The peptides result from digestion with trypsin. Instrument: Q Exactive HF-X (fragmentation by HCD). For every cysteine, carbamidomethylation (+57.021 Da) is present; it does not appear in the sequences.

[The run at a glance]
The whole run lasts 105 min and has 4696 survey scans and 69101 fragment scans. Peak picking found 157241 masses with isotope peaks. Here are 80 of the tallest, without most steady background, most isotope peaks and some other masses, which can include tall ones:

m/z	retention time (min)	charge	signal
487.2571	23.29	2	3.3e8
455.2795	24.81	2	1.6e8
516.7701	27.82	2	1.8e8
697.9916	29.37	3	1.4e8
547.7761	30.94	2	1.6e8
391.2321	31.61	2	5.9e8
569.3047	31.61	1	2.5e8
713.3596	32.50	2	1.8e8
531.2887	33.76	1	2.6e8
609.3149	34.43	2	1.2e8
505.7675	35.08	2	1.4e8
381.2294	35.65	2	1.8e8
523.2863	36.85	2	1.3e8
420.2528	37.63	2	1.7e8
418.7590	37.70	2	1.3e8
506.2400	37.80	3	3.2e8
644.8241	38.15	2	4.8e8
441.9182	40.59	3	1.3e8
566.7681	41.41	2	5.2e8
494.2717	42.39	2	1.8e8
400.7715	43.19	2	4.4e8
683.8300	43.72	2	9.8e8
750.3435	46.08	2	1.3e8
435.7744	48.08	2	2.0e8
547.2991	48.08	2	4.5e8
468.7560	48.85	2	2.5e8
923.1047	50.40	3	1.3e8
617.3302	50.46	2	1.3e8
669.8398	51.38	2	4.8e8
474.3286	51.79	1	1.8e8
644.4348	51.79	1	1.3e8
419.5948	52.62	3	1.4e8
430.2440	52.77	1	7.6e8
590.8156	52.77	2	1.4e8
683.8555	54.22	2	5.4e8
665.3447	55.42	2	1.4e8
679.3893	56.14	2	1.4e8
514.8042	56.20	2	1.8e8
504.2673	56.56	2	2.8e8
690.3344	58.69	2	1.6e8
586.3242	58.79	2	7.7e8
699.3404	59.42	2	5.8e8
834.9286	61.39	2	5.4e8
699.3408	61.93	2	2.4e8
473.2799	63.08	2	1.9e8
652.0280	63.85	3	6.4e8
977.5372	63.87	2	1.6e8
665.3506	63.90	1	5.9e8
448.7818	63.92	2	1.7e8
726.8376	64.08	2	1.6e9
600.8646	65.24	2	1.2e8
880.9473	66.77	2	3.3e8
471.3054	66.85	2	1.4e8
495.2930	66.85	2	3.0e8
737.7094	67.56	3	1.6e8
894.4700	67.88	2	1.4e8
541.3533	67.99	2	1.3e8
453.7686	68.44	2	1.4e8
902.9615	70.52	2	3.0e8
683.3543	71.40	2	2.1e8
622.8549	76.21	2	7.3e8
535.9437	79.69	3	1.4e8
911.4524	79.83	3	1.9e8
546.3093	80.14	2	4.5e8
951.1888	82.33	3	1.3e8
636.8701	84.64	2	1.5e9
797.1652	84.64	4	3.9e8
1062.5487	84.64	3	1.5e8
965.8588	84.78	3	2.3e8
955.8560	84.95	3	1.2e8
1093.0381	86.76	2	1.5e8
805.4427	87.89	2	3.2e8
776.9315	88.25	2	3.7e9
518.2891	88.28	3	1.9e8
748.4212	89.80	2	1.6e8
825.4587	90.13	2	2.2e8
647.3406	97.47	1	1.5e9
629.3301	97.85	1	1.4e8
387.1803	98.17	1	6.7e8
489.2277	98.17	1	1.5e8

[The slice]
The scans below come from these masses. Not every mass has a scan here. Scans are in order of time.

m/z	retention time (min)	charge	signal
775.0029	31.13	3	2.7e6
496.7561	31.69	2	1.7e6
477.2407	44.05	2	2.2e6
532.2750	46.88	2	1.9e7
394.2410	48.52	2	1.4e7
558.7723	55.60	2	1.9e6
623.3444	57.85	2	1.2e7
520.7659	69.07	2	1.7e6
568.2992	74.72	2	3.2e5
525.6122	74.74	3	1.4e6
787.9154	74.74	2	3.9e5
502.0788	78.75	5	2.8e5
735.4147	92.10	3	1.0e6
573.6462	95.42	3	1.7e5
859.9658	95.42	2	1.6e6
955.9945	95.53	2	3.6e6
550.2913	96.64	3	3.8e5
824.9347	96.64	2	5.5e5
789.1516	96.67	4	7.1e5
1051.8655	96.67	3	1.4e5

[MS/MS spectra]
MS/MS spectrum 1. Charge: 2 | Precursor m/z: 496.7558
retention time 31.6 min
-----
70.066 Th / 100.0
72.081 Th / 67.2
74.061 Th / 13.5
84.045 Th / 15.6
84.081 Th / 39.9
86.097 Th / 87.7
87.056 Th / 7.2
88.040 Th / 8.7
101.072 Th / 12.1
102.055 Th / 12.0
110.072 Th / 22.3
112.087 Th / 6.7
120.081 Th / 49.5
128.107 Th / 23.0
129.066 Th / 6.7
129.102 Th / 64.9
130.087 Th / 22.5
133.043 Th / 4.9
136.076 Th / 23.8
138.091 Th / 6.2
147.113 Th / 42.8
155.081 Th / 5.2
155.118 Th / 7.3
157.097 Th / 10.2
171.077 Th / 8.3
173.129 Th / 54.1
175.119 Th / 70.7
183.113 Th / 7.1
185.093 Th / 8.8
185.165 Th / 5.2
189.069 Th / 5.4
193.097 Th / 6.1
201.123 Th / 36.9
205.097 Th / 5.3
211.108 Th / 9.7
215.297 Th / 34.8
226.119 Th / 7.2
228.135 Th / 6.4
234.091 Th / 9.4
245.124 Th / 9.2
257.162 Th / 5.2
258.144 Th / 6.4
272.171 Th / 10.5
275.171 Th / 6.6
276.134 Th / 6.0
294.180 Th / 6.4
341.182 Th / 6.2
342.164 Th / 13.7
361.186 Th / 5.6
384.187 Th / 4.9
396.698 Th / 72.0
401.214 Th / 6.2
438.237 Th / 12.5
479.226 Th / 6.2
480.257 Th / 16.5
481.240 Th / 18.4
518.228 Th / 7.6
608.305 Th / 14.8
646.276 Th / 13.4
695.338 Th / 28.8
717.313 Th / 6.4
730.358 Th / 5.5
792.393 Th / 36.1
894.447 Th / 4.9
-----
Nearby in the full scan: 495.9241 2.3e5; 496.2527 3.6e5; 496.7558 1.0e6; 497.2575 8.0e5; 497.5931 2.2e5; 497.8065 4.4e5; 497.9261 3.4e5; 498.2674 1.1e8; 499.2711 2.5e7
Plausible peptides:
1) VTPSGFEQK, strong, 85%
2) anything else, very weak, 15%
Explained peaks: 147.113: y1 +K; 275.171: y2 +Q; 608.305: y5 +GFE; 695.338: y6 +S; 792.393: y7 +P; 396.698: y7(2+); 201.123: b2 +VT; 129.102: y1-H2O; 130.087: y1-NH3; 257.162: y2-H2O; 258.144: y2-NH3; 183.113: b2-H2O; 173.129: a2; 157.097: int PS-CO; 185.093: int PS; 205.097: int GF; 518.228: int PSGFE; 70.066: imm(P); 72.081: imm(V); 74.061: imm(T); 84.045: imm(E-H2O); 84.081: imm(K-NH3); 101.072: imm(Q); 102.055: imm(E); 120.081: imm(F)

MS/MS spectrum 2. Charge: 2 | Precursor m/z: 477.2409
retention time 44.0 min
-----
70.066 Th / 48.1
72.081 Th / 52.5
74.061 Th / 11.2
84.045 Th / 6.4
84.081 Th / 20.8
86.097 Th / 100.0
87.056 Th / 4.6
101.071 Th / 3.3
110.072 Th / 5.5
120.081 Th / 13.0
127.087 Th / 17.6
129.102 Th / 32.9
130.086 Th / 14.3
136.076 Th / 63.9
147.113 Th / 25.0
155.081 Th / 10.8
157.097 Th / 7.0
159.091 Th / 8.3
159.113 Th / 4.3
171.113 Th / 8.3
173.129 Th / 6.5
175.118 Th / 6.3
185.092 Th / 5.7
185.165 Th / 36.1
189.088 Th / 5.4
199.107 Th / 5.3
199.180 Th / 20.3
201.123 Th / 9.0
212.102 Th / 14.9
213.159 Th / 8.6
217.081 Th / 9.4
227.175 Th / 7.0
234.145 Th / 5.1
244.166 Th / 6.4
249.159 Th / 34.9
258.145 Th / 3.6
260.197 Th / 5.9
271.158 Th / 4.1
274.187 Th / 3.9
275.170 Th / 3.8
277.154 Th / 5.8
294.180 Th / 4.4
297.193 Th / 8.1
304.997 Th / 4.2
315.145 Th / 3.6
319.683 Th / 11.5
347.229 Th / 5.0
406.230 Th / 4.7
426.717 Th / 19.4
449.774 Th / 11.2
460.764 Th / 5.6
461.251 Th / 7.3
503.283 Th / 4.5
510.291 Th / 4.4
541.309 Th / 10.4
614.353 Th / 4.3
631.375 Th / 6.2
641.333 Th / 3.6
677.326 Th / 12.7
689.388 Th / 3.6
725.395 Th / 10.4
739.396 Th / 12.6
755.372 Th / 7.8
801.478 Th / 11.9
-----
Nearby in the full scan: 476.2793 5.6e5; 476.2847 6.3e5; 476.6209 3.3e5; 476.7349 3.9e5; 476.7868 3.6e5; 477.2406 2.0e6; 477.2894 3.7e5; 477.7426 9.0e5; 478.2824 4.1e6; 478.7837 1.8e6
Plausible peptides:
1) TPNMYSLK, very strong, 98%
Explained peaks: 147.113: y1 +K; 260.197: y2 +L; 347.229: y3 +S; 510.291: y4 +Y; 641.333: y5 +M; 755.372: y6 +N; 426.717: y7(2+) +P; 199.107: b2 +TP; 129.102: y1-H2O; 130.086: y1-NH3; 74.061: a1; 171.113: a2; 70.066: imm(P); 84.081: imm(K-NH3); 86.097: imm(L/I); 87.056: imm(N); 136.076: imm(Y)

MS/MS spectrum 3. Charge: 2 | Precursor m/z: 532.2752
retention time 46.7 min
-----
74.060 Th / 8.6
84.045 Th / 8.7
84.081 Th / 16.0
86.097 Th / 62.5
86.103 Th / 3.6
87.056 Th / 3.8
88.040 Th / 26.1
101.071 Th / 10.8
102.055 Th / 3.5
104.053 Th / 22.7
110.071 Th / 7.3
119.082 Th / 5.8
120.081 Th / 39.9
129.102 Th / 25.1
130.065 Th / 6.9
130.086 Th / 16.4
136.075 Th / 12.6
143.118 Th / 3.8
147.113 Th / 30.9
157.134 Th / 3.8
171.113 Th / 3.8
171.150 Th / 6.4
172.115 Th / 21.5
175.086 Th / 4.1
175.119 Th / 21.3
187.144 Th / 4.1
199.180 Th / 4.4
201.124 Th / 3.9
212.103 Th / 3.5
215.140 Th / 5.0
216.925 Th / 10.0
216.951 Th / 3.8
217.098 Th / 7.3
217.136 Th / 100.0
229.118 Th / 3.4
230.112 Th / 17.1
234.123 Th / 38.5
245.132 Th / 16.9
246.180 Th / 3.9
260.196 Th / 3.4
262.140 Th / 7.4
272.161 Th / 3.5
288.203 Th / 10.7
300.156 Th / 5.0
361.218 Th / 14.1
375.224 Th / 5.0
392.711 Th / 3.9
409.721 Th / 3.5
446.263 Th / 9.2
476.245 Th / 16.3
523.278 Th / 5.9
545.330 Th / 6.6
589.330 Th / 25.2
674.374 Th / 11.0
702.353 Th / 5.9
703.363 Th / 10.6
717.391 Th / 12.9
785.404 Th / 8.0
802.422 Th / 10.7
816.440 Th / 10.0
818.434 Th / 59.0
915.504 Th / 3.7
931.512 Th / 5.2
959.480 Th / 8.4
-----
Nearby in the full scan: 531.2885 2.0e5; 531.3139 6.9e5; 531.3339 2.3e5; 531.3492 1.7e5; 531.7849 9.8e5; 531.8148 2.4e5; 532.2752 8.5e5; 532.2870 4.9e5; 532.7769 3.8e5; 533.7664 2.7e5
Plausible peptides: no reliable match

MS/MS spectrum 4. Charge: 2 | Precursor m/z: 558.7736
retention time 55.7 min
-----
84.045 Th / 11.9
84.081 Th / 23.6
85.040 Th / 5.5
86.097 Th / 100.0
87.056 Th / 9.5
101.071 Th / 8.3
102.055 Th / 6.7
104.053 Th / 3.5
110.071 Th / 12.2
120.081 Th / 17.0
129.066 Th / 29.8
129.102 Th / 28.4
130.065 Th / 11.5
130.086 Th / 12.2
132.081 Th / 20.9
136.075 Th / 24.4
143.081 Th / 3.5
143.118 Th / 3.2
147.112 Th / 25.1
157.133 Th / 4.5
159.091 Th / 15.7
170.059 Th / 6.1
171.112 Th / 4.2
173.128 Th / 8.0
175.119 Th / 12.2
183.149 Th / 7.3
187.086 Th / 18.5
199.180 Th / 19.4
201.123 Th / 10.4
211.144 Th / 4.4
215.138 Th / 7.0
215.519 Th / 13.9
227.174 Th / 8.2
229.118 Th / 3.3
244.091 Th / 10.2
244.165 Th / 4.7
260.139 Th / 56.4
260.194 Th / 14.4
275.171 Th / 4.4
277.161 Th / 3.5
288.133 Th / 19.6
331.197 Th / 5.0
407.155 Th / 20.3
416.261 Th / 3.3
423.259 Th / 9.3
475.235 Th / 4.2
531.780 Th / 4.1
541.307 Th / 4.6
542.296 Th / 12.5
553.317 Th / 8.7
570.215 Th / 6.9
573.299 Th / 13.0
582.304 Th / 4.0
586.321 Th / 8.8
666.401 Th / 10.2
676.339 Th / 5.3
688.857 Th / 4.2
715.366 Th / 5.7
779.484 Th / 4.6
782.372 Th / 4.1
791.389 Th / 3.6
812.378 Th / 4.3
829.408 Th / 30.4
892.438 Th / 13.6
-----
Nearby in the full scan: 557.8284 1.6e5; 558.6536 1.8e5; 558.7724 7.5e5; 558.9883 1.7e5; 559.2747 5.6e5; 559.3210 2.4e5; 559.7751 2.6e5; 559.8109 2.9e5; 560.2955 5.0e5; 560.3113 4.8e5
Plausible peptides:
1) TWNEYYLK, very strong, 99%
Explained peaks: 147.112: y1 +K; 260.194: y2 +L; 423.259: y3 +Y; 586.321: y4 +Y; 715.366: y5 +E; 829.408: y6 +N; 288.133: b2 +TW; 129.102: y1-H2O; 130.086: y1-NH3; 812.378: y6-NH3; 260.139: a2; 244.091: int NE; 407.155: int NEY; 570.215: int NEYY; 84.045: imm(E-H2O); 84.081: imm(K-NH3); 86.097: imm(L/I); 87.056: imm(N); 102.055: imm(E); 136.075: imm(Y); 159.091: imm(W)
Another precursor seems to contribute: KPGQADANLILHQLR [z=3] - 175.119: y1; 416.261: y3; 553.317: y4; 666.401: y5; 779.484: y6; 782.372: b8

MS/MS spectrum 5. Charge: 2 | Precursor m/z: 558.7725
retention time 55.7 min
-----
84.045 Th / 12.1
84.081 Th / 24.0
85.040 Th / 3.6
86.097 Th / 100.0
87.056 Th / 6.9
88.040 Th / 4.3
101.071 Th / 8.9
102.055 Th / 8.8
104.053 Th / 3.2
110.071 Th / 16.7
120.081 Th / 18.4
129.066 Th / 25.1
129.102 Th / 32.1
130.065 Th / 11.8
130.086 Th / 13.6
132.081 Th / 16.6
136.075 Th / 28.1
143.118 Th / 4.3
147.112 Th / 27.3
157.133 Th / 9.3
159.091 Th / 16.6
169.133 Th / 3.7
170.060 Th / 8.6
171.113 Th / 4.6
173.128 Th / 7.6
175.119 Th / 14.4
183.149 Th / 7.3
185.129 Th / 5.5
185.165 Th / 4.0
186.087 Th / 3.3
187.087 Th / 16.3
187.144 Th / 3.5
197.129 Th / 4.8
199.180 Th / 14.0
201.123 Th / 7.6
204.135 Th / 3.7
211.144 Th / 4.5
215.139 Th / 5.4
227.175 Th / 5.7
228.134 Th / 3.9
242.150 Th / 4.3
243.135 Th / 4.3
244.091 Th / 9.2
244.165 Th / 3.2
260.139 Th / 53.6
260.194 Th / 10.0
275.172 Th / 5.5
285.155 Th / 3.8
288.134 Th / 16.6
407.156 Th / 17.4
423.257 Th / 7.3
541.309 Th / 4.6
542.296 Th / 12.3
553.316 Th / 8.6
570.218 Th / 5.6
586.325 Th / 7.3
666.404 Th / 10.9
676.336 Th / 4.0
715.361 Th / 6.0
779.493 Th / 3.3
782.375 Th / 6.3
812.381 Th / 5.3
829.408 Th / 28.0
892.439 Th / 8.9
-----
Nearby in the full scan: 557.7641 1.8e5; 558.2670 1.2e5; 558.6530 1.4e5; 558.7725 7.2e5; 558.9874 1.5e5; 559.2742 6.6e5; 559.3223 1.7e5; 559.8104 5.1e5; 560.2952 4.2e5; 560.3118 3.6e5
The same precursor as scan 4 and at about the same time. Recurring here: scan 4's b2, y1, y2, y3, y4, y5 and y6.
Plausible peptides:
1) TWNEYYLK, very strong, 99%
Explained peaks: 147.112: y1 +K; 260.194: y2 +L; 423.257: y3 +Y; 586.325: y4 +Y; 715.361: y5 +E; 829.408: y6 +N; 288.134: b2 +TW; 129.102: y1-H2O; 130.086: y1-NH3; 285.155: y4-NH3(2+); 812.381: y6-NH3; 260.139: a2; 244.091: int NE; 407.156: int NEY; 570.218: int NEYY; 84.045: imm(E-H2O); 84.081: imm(K-NH3); 86.097: imm(L/I); 87.056: imm(N); 102.055: imm(E); 136.075: imm(Y); 159.091: imm(W)

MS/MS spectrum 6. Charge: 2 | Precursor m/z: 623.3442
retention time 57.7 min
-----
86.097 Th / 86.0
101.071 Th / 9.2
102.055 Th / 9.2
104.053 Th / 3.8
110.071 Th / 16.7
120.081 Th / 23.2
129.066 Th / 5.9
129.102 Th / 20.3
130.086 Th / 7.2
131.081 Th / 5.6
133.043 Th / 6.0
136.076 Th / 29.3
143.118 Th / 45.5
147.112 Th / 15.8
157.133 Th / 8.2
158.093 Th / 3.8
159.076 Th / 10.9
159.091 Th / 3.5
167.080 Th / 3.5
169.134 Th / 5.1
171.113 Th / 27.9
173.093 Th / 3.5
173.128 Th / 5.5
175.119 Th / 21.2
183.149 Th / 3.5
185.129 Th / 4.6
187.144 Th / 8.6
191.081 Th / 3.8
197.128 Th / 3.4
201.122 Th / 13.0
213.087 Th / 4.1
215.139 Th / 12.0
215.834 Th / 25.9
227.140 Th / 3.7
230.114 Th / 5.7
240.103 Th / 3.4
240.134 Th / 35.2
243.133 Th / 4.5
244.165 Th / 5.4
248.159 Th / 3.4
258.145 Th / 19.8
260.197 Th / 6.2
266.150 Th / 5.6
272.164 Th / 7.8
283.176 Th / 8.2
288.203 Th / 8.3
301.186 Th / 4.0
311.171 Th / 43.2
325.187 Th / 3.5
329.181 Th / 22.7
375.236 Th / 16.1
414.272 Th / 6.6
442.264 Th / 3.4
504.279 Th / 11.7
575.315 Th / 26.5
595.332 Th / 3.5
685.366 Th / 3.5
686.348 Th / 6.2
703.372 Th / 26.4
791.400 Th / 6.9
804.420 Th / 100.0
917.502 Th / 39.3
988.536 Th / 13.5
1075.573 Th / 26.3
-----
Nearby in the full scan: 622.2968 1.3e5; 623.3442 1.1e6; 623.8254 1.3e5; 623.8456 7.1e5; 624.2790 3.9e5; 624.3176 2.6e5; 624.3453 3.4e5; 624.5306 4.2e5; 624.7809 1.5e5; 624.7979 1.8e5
Plausible peptides:
1) GLSAITQAESLR, very strong, 99%
Explained peaks: 175.119: y1 +R; 288.203: y2 +L; 375.236: y3 +S; 504.279: y4 +E; 575.315: y5 +A; 703.372: y6 +Q; 804.420: y7 +T; 917.502: y8 +I; 988.536: y9 +A; 1075.573: y10 +S; 171.113: b2 +GL; 258.145: b3 +S; 329.181: b4 +A; 442.264: b5 +I; 158.093: y1-NH3; 685.366: y6-H2O; 686.348: y6-NH3; 240.134: b3-H2O; 311.171: b4-H2O; 143.118: a2; 301.186: a4; 414.272: a5; 131.081: int SA-CO; 157.133: int AI-CO; 159.076: int SA; 173.128: int LS-CO; 185.129: int AI; 187.144: int IT-CO; 197.128: int IT-H2O; 201.122: int LS; 215.139: int IT; 230.114: int TQ; 86.097: imm(L/I); 101.071: imm(Q); 102.055: imm(E)

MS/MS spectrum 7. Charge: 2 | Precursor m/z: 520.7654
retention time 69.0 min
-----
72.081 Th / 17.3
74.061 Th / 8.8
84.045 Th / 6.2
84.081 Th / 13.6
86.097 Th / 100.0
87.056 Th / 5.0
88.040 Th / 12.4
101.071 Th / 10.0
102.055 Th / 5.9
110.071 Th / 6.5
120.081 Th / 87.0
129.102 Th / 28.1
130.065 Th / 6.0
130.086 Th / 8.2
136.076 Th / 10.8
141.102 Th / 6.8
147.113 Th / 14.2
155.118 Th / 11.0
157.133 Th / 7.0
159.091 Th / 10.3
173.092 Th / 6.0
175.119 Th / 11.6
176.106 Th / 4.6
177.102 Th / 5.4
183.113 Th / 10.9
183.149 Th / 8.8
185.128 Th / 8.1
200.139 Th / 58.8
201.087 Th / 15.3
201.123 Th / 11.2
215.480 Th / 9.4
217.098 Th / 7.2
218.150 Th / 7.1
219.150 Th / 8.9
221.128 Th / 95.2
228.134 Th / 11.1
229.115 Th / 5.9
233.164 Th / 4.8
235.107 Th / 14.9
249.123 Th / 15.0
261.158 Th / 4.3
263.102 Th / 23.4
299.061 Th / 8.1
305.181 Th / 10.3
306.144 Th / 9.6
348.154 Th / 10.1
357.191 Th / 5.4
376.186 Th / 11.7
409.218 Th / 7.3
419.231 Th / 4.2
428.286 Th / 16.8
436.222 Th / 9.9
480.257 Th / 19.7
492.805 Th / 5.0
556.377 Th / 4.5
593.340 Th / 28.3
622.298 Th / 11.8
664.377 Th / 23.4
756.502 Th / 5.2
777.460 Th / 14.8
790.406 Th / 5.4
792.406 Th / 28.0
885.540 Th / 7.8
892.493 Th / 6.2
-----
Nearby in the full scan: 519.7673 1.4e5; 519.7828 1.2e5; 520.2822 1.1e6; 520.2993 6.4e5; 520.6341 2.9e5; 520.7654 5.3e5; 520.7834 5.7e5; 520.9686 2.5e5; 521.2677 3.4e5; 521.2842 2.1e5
Plausible peptides:
1) TFGIWMGTK, very strong, 99%
Explained peaks: 147.113: y1 +K; 305.181: y3 +GT; 436.222: y4 +M; 622.298: y5 +W; 792.406: y7 +GI; 249.123: b2 +TF; 306.144: b3 +G; 419.231: b4 +I; 129.102: y1-H2O; 130.086: y1-NH3; 74.061: a1; 221.128: a2; 357.191: int GIW; 84.081: imm(K-NH3); 86.097: imm(L/I); 120.081: imm(F); 159.091: imm(W)

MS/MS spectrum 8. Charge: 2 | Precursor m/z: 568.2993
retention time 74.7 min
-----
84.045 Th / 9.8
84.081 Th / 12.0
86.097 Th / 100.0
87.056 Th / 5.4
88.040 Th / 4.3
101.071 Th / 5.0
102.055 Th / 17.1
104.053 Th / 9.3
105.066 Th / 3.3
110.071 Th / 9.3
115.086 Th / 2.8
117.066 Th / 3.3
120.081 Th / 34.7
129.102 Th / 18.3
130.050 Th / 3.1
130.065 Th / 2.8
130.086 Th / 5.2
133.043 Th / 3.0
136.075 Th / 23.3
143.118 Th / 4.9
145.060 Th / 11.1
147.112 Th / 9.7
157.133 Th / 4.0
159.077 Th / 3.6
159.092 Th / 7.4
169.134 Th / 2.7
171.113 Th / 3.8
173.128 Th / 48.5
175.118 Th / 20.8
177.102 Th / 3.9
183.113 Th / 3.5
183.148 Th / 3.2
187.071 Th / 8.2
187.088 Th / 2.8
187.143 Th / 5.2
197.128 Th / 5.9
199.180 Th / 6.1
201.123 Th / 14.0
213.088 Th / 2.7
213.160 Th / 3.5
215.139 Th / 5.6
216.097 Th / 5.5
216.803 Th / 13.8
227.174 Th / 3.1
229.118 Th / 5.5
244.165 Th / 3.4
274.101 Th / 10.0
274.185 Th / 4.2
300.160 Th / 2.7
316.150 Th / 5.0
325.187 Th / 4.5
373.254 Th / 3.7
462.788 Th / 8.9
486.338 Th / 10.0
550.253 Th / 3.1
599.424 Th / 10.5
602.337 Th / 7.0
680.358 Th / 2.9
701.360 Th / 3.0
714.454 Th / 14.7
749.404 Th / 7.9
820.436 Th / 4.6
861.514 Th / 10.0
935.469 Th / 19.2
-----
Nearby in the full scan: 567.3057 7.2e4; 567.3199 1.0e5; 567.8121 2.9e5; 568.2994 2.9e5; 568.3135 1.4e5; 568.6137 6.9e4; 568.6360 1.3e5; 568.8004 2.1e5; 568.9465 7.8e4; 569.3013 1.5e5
Plausible peptides:
1) SIDAFWLQR, very strong, 99%
Explained peaks: 175.118: y1 +R; 602.337: y4 +WLQ; 749.404: y5 +F; 820.436: y6 +A; 935.469: y7 +D; 201.123: b2 +SI; 316.150: b3 +D; 183.113: b2-H2O; 173.128: a2; 159.077: int DA-CO; 187.071: int DA; 229.118: int ID; 84.045: imm(Q-NH3); 86.097: imm(L/I); 88.040: imm(D); 101.071: imm(Q); 120.081: imm(F); 159.092: imm(W)

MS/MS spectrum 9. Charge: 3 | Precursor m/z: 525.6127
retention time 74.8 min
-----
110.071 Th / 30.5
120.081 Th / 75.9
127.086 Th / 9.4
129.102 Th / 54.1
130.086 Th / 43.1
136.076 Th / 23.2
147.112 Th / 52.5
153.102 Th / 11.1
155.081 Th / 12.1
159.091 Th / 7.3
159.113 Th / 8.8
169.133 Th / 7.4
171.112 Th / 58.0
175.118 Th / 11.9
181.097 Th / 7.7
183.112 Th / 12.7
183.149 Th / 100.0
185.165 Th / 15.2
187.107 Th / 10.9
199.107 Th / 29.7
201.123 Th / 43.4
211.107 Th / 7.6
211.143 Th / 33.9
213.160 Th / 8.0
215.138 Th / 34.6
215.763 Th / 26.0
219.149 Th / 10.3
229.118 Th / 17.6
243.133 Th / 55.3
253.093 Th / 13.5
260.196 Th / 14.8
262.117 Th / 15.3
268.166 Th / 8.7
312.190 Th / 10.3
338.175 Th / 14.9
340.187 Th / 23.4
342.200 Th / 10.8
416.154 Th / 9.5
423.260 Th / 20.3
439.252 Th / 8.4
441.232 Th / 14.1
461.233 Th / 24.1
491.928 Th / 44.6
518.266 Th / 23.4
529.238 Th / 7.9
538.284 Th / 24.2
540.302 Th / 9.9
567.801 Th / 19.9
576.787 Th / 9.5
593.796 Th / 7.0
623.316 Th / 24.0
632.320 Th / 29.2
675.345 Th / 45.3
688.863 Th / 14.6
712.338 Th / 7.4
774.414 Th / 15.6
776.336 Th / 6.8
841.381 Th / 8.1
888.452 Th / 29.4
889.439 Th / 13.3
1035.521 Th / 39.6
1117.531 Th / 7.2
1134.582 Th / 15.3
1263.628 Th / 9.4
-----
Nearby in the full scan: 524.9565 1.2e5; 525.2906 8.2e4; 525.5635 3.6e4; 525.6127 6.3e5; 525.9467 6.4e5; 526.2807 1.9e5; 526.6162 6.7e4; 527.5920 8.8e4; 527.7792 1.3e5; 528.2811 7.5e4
Plausible peptides: no confident match

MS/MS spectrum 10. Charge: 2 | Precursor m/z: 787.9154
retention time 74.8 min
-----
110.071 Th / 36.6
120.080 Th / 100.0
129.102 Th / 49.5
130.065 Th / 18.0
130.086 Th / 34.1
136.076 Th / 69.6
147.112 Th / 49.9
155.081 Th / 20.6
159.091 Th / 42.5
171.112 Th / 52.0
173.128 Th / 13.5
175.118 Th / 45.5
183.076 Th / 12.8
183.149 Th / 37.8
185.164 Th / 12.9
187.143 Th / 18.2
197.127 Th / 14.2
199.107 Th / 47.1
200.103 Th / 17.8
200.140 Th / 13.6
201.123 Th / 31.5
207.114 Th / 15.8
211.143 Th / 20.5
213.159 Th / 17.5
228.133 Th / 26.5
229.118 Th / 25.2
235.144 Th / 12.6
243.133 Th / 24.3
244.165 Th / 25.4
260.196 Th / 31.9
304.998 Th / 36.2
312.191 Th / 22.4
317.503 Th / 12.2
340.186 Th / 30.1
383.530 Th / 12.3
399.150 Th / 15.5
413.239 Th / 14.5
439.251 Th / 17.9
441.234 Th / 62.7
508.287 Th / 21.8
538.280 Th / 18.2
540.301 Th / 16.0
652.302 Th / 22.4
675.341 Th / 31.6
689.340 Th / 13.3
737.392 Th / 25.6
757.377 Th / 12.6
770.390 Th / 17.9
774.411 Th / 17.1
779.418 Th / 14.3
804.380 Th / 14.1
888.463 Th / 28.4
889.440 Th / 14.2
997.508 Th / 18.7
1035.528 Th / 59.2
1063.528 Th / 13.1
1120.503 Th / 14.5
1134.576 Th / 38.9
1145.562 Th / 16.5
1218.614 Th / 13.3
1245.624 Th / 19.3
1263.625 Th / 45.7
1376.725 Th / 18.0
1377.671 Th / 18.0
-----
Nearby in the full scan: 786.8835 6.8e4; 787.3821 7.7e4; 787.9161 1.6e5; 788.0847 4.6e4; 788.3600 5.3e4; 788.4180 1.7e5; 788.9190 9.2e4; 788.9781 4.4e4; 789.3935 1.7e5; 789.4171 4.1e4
Plausible peptides: no confident match

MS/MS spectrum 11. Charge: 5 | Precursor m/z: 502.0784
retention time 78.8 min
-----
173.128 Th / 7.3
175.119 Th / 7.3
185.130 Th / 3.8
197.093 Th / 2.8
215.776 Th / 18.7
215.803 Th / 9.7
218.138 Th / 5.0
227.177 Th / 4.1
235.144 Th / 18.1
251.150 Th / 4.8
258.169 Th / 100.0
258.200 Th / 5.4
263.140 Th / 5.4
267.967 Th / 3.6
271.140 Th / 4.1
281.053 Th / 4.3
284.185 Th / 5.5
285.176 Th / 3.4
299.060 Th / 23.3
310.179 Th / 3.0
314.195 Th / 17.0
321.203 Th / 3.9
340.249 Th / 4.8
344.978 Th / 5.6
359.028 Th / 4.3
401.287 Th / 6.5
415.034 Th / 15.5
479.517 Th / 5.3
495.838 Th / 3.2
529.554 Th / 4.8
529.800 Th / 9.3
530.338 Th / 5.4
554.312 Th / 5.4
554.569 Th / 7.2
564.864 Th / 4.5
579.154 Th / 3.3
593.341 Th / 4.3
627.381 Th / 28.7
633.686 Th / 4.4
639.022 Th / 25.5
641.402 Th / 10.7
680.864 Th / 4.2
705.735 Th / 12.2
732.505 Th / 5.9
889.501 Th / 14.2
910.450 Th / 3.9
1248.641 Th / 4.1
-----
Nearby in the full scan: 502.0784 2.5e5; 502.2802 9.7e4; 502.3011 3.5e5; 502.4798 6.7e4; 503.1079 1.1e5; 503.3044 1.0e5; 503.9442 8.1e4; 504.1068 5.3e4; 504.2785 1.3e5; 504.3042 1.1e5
Plausible peptides:
1) GAYVSIHSSGFRDFLLKPELLR as its M+1 isotope, strong, 90%
Explained peaks: 175.119: y1 +R; 401.287: y3 +LL; 530.338: y4 +E; 627.381: y5 +P; 314.195: y5(2+); 564.864: y9(2+); 889.501: y15(2+); 593.341: y15(3+); 639.022: y16(3+) +H; 705.735: y18(3+) +SI

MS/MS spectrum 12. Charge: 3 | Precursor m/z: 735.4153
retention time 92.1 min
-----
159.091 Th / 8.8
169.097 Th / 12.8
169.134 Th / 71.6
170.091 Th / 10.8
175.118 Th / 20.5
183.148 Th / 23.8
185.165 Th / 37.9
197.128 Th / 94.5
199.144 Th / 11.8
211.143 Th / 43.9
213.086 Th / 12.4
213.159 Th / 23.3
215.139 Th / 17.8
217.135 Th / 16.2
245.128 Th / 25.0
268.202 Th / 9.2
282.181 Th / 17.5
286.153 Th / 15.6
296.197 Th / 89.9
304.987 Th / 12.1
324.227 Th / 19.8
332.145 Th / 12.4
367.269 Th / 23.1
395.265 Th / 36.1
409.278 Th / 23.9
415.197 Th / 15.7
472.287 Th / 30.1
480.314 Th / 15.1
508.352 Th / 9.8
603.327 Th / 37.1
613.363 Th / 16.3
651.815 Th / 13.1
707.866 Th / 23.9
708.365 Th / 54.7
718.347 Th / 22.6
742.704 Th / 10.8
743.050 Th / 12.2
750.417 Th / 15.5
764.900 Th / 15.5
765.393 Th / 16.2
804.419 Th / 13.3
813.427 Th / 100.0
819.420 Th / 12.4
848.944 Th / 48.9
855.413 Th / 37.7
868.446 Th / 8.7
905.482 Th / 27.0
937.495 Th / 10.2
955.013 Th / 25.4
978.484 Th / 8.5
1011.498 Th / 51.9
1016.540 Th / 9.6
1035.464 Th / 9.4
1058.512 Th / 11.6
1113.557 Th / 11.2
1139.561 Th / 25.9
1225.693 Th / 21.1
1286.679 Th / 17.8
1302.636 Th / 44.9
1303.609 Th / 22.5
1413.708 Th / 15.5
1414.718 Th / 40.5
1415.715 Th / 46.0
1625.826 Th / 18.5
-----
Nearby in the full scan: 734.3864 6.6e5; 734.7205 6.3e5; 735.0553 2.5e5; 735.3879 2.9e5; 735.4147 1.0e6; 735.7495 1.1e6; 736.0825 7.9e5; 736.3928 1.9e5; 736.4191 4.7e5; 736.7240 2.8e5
Plausible peptides:
1) VPVVLAPLLYQGVHDMPLSR, very strong, 99%
Explained peaks: 175.118: y1 +R; 472.287: y4 +PLS; 603.327: y5 +M; 718.347: y6 +D; 855.413: y7 +H; 1011.498: y9 +GV; 1139.561: y10 +Q; 1302.636: y11 +Y; 651.815: y11(2+); 1415.715: y12 +L; 708.365: y12(2+); 764.900: y13(2+) +L; 813.427: y14(2+) +P; 848.944: y15(2+) +A; 905.482: y16(2+) +L; 955.013: y17(2+) +V; 197.128: b2 +VP; 296.197: b3 +V; 395.265: b4 +V; 508.352: b5 +L; 804.419: y14-H2O(2+); 169.134: a2; 268.202: a3; 367.269: a4; 169.097: int AP; 183.148: int PL-CO; 185.165: int VL-CO; 199.144: int VV; 211.143: int PL; 213.159: int VL; 282.181: int LAP; 324.227: int PLL; 409.278: int PVVL; 480.314: int PVVLA

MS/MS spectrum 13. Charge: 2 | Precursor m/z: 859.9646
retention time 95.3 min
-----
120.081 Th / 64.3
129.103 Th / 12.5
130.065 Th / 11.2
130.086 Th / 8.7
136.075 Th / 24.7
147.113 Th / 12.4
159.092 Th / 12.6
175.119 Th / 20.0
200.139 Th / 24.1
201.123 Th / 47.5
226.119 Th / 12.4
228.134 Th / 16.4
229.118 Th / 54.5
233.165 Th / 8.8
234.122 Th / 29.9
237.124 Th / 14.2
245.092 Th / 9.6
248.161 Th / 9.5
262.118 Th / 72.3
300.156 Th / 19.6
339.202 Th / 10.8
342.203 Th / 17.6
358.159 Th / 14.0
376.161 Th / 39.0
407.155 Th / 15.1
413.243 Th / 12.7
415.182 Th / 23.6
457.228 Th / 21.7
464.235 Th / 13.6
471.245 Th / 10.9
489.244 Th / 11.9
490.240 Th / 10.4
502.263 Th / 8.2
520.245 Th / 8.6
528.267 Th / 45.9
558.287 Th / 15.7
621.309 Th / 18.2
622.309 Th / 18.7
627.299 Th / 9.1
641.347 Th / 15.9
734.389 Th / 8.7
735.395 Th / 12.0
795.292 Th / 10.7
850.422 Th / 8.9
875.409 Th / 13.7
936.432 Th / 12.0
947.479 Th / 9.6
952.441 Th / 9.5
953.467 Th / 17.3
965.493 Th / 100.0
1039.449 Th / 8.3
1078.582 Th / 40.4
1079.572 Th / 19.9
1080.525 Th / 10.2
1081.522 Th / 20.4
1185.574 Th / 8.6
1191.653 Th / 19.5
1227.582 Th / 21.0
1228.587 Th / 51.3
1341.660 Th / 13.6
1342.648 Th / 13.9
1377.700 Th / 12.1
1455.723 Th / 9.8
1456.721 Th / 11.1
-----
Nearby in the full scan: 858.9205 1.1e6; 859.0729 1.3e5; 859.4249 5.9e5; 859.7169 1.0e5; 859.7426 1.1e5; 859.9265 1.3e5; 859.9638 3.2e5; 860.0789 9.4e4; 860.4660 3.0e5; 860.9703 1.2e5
Plausible peptides:
1) DLLDAILPQLYSETK, very strong, 99%
Explained peaks: 147.113: y1 +K; 248.161: y2 +T; 464.235: y4 +SE; 627.299: y5 +Y; 965.493: y8 +PQL; 1078.582: y9 +L; 1191.653: y10 +I; 229.118: b2 +DL; 342.203: b3 +L; 457.228: b4 +D; 528.267: b5 +A; 641.347: b6 +I; 129.103: y1-H2O; 130.086: y1-NH3; 850.422: y7-H2O; 947.479: y8-H2O; 201.123: a2; 300.156: int LDA; 339.202: int LPQ; 502.263: int PQLY; 136.075: imm(Y)

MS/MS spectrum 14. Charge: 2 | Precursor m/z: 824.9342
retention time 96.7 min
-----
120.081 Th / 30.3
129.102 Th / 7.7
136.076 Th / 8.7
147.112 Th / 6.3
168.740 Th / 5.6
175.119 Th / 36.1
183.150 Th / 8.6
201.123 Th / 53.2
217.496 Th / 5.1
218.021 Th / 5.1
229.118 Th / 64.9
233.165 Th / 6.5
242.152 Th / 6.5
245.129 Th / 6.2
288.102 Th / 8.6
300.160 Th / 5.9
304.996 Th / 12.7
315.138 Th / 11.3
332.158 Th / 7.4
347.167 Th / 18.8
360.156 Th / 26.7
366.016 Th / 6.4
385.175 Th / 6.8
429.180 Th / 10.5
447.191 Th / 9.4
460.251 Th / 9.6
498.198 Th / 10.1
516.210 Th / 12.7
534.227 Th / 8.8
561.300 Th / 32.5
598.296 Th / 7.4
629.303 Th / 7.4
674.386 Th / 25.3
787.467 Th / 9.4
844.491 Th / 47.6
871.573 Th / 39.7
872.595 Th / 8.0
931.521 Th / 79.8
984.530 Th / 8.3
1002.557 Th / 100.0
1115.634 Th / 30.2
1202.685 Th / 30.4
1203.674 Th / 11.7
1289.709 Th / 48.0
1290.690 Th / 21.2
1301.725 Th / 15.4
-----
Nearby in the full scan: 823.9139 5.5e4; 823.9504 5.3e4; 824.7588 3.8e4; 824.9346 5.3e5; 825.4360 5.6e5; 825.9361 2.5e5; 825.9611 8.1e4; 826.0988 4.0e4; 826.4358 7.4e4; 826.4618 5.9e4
Plausible peptides:
1) DLMSSLASGLLTIGDR, very strong, 99%
Explained peaks: 175.119: y1 +R; 347.167: y3 +GD; 460.251: y4 +I; 561.300: y5 +T; 674.386: y6 +L; 787.467: y7 +L; 844.491: y8 +G; 931.521: y9 +S; 1002.557: y10 +A; 1115.634: y11 +L; 1202.685: y12 +S; 1289.709: y13 +S; 229.118: b2 +DL; 360.156: b3 +M; 447.191: b4 +S; 534.227: b5 +S; 429.180: b4-H2O; 516.210: b5-H2O; 629.303: b6-H2O; 201.123: a2

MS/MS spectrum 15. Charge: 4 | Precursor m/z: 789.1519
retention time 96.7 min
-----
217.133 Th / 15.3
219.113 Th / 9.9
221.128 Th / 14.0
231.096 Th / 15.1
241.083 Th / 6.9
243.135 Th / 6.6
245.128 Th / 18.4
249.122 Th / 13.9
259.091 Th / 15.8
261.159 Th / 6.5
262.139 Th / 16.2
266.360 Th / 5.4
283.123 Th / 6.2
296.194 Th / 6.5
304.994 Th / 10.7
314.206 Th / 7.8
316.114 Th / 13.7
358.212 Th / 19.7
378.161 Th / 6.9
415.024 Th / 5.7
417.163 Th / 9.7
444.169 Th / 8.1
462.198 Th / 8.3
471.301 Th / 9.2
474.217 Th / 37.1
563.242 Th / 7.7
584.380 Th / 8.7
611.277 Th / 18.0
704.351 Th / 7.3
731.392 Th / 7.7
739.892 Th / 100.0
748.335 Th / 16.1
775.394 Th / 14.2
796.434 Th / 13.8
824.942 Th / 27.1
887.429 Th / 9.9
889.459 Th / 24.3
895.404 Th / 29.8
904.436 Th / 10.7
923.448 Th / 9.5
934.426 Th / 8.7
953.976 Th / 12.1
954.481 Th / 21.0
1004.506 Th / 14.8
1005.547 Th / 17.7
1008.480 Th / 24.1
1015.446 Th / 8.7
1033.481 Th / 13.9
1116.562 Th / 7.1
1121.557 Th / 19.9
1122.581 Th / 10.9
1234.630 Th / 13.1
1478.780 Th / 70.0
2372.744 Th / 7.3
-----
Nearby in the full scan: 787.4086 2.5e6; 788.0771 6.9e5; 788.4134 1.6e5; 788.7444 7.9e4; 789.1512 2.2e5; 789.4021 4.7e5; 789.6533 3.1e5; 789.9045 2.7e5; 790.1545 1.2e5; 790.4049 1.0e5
Plausible peptides:
1) VITFENAEELTEEGIPFLLLFHHPDDK, very strong, 99%
Explained peaks: 262.139: y2 +DK; 474.217: y4 +PD; 611.277: y5 +H; 748.335: y6 +H; 895.404: y7 +F; 1008.480: y8 +L; 1121.557: y9 +L; 1234.630: y10 +L; 1478.780: y12 +PF; 739.892: y12(2+); 796.434: y13(2+) +I; 824.942: y14(2+) +G; 889.459: y15(2+) +E; 953.976: y16(2+) +E; 1004.506: y17(2+) +T; 314.206: b3 +VIT; 704.351: b6 +FEN; 775.394: b7 +A; 904.436: b8 +E; 1033.481: b9 +E; 1116.562: y19-H2O(2+); 296.194: b3-H2O; 217.133: int PF-CO; 221.128: int TF-CO; 231.096: int TE; 245.128: int PF; 249.122: int TF; 259.091: int EE; 261.159: int FL; 316.114: int EEG; 358.212: int IPF; 378.161: int TFE; 444.169: int ENAE; 462.198: int FENA; 584.380: int PFLLL; 954.481: y16(2+) M+1

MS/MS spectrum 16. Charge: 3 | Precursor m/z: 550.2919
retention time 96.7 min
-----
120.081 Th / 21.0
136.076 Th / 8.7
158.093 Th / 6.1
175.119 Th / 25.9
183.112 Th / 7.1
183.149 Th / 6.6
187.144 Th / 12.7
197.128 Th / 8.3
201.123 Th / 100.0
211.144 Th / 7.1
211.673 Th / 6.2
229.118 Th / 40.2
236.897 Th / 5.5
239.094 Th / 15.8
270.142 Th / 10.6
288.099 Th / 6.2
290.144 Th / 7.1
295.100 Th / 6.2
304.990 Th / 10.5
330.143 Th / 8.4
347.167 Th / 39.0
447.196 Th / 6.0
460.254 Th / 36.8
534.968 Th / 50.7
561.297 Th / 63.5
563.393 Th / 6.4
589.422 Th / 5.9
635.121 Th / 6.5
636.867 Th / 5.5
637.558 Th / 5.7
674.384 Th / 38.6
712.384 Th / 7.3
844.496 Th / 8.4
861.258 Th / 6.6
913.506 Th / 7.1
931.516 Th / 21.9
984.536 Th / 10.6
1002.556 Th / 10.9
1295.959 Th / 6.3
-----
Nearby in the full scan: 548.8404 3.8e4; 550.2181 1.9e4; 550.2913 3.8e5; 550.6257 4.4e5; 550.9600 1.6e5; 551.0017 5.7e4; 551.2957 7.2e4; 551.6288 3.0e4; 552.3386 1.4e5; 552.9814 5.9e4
The same neutral mass as scan 14, at another charge and at about the same time. The peaks in common include scan 14's y1, y3, y4, y5, y6, y8, y9 and y10.
Plausible peptides:
1) DLMSSLASGLLTIGDR, very strong, 99%
Explained peaks: 175.119: y1 +R; 290.144: y2 +D; 347.167: y3 +G; 460.254: y4 +I; 561.297: y5 +T; 674.384: y6 +L; 844.496: y8 +GL; 931.516: y9 +S; 1002.556: y10 +A; 229.118: b2 +DL; 447.196: b4 +MS; 158.093: y1-NH3; 330.143: y3-NH3; 913.506: y9-H2O; 984.536: y10-H2O; 201.123: a2

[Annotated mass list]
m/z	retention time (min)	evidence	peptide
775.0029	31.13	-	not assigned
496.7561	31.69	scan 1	VTPSGFEQK
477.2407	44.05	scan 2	TPNMYSLK
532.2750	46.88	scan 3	not assigned
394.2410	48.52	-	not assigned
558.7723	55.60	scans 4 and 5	TWNEYYLK
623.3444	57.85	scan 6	GLSAITQAESLR
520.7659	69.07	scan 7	TFGIWMGTK
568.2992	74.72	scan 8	SIDAFWLQR
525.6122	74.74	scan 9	not assigned
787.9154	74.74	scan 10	not assigned
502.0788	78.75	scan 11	GAYVSIHSSGFRDFLLKPELLR as its M+1 isotope
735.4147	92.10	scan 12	VPVVLAPLLYQGVHDMPLSR
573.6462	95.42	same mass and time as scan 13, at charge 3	DLLDAILPQLYSETK
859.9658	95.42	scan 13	DLLDAILPQLYSETK
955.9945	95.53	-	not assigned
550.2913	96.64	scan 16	DLMSSLASGLLTIGDR
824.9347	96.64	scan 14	DLMSSLASGLLTIGDR
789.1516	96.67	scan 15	VITFENAEELTEEGIPFLLLFHHPDDK
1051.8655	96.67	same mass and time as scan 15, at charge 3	VITFENAEELTEEGIPFLLLFHHPDDK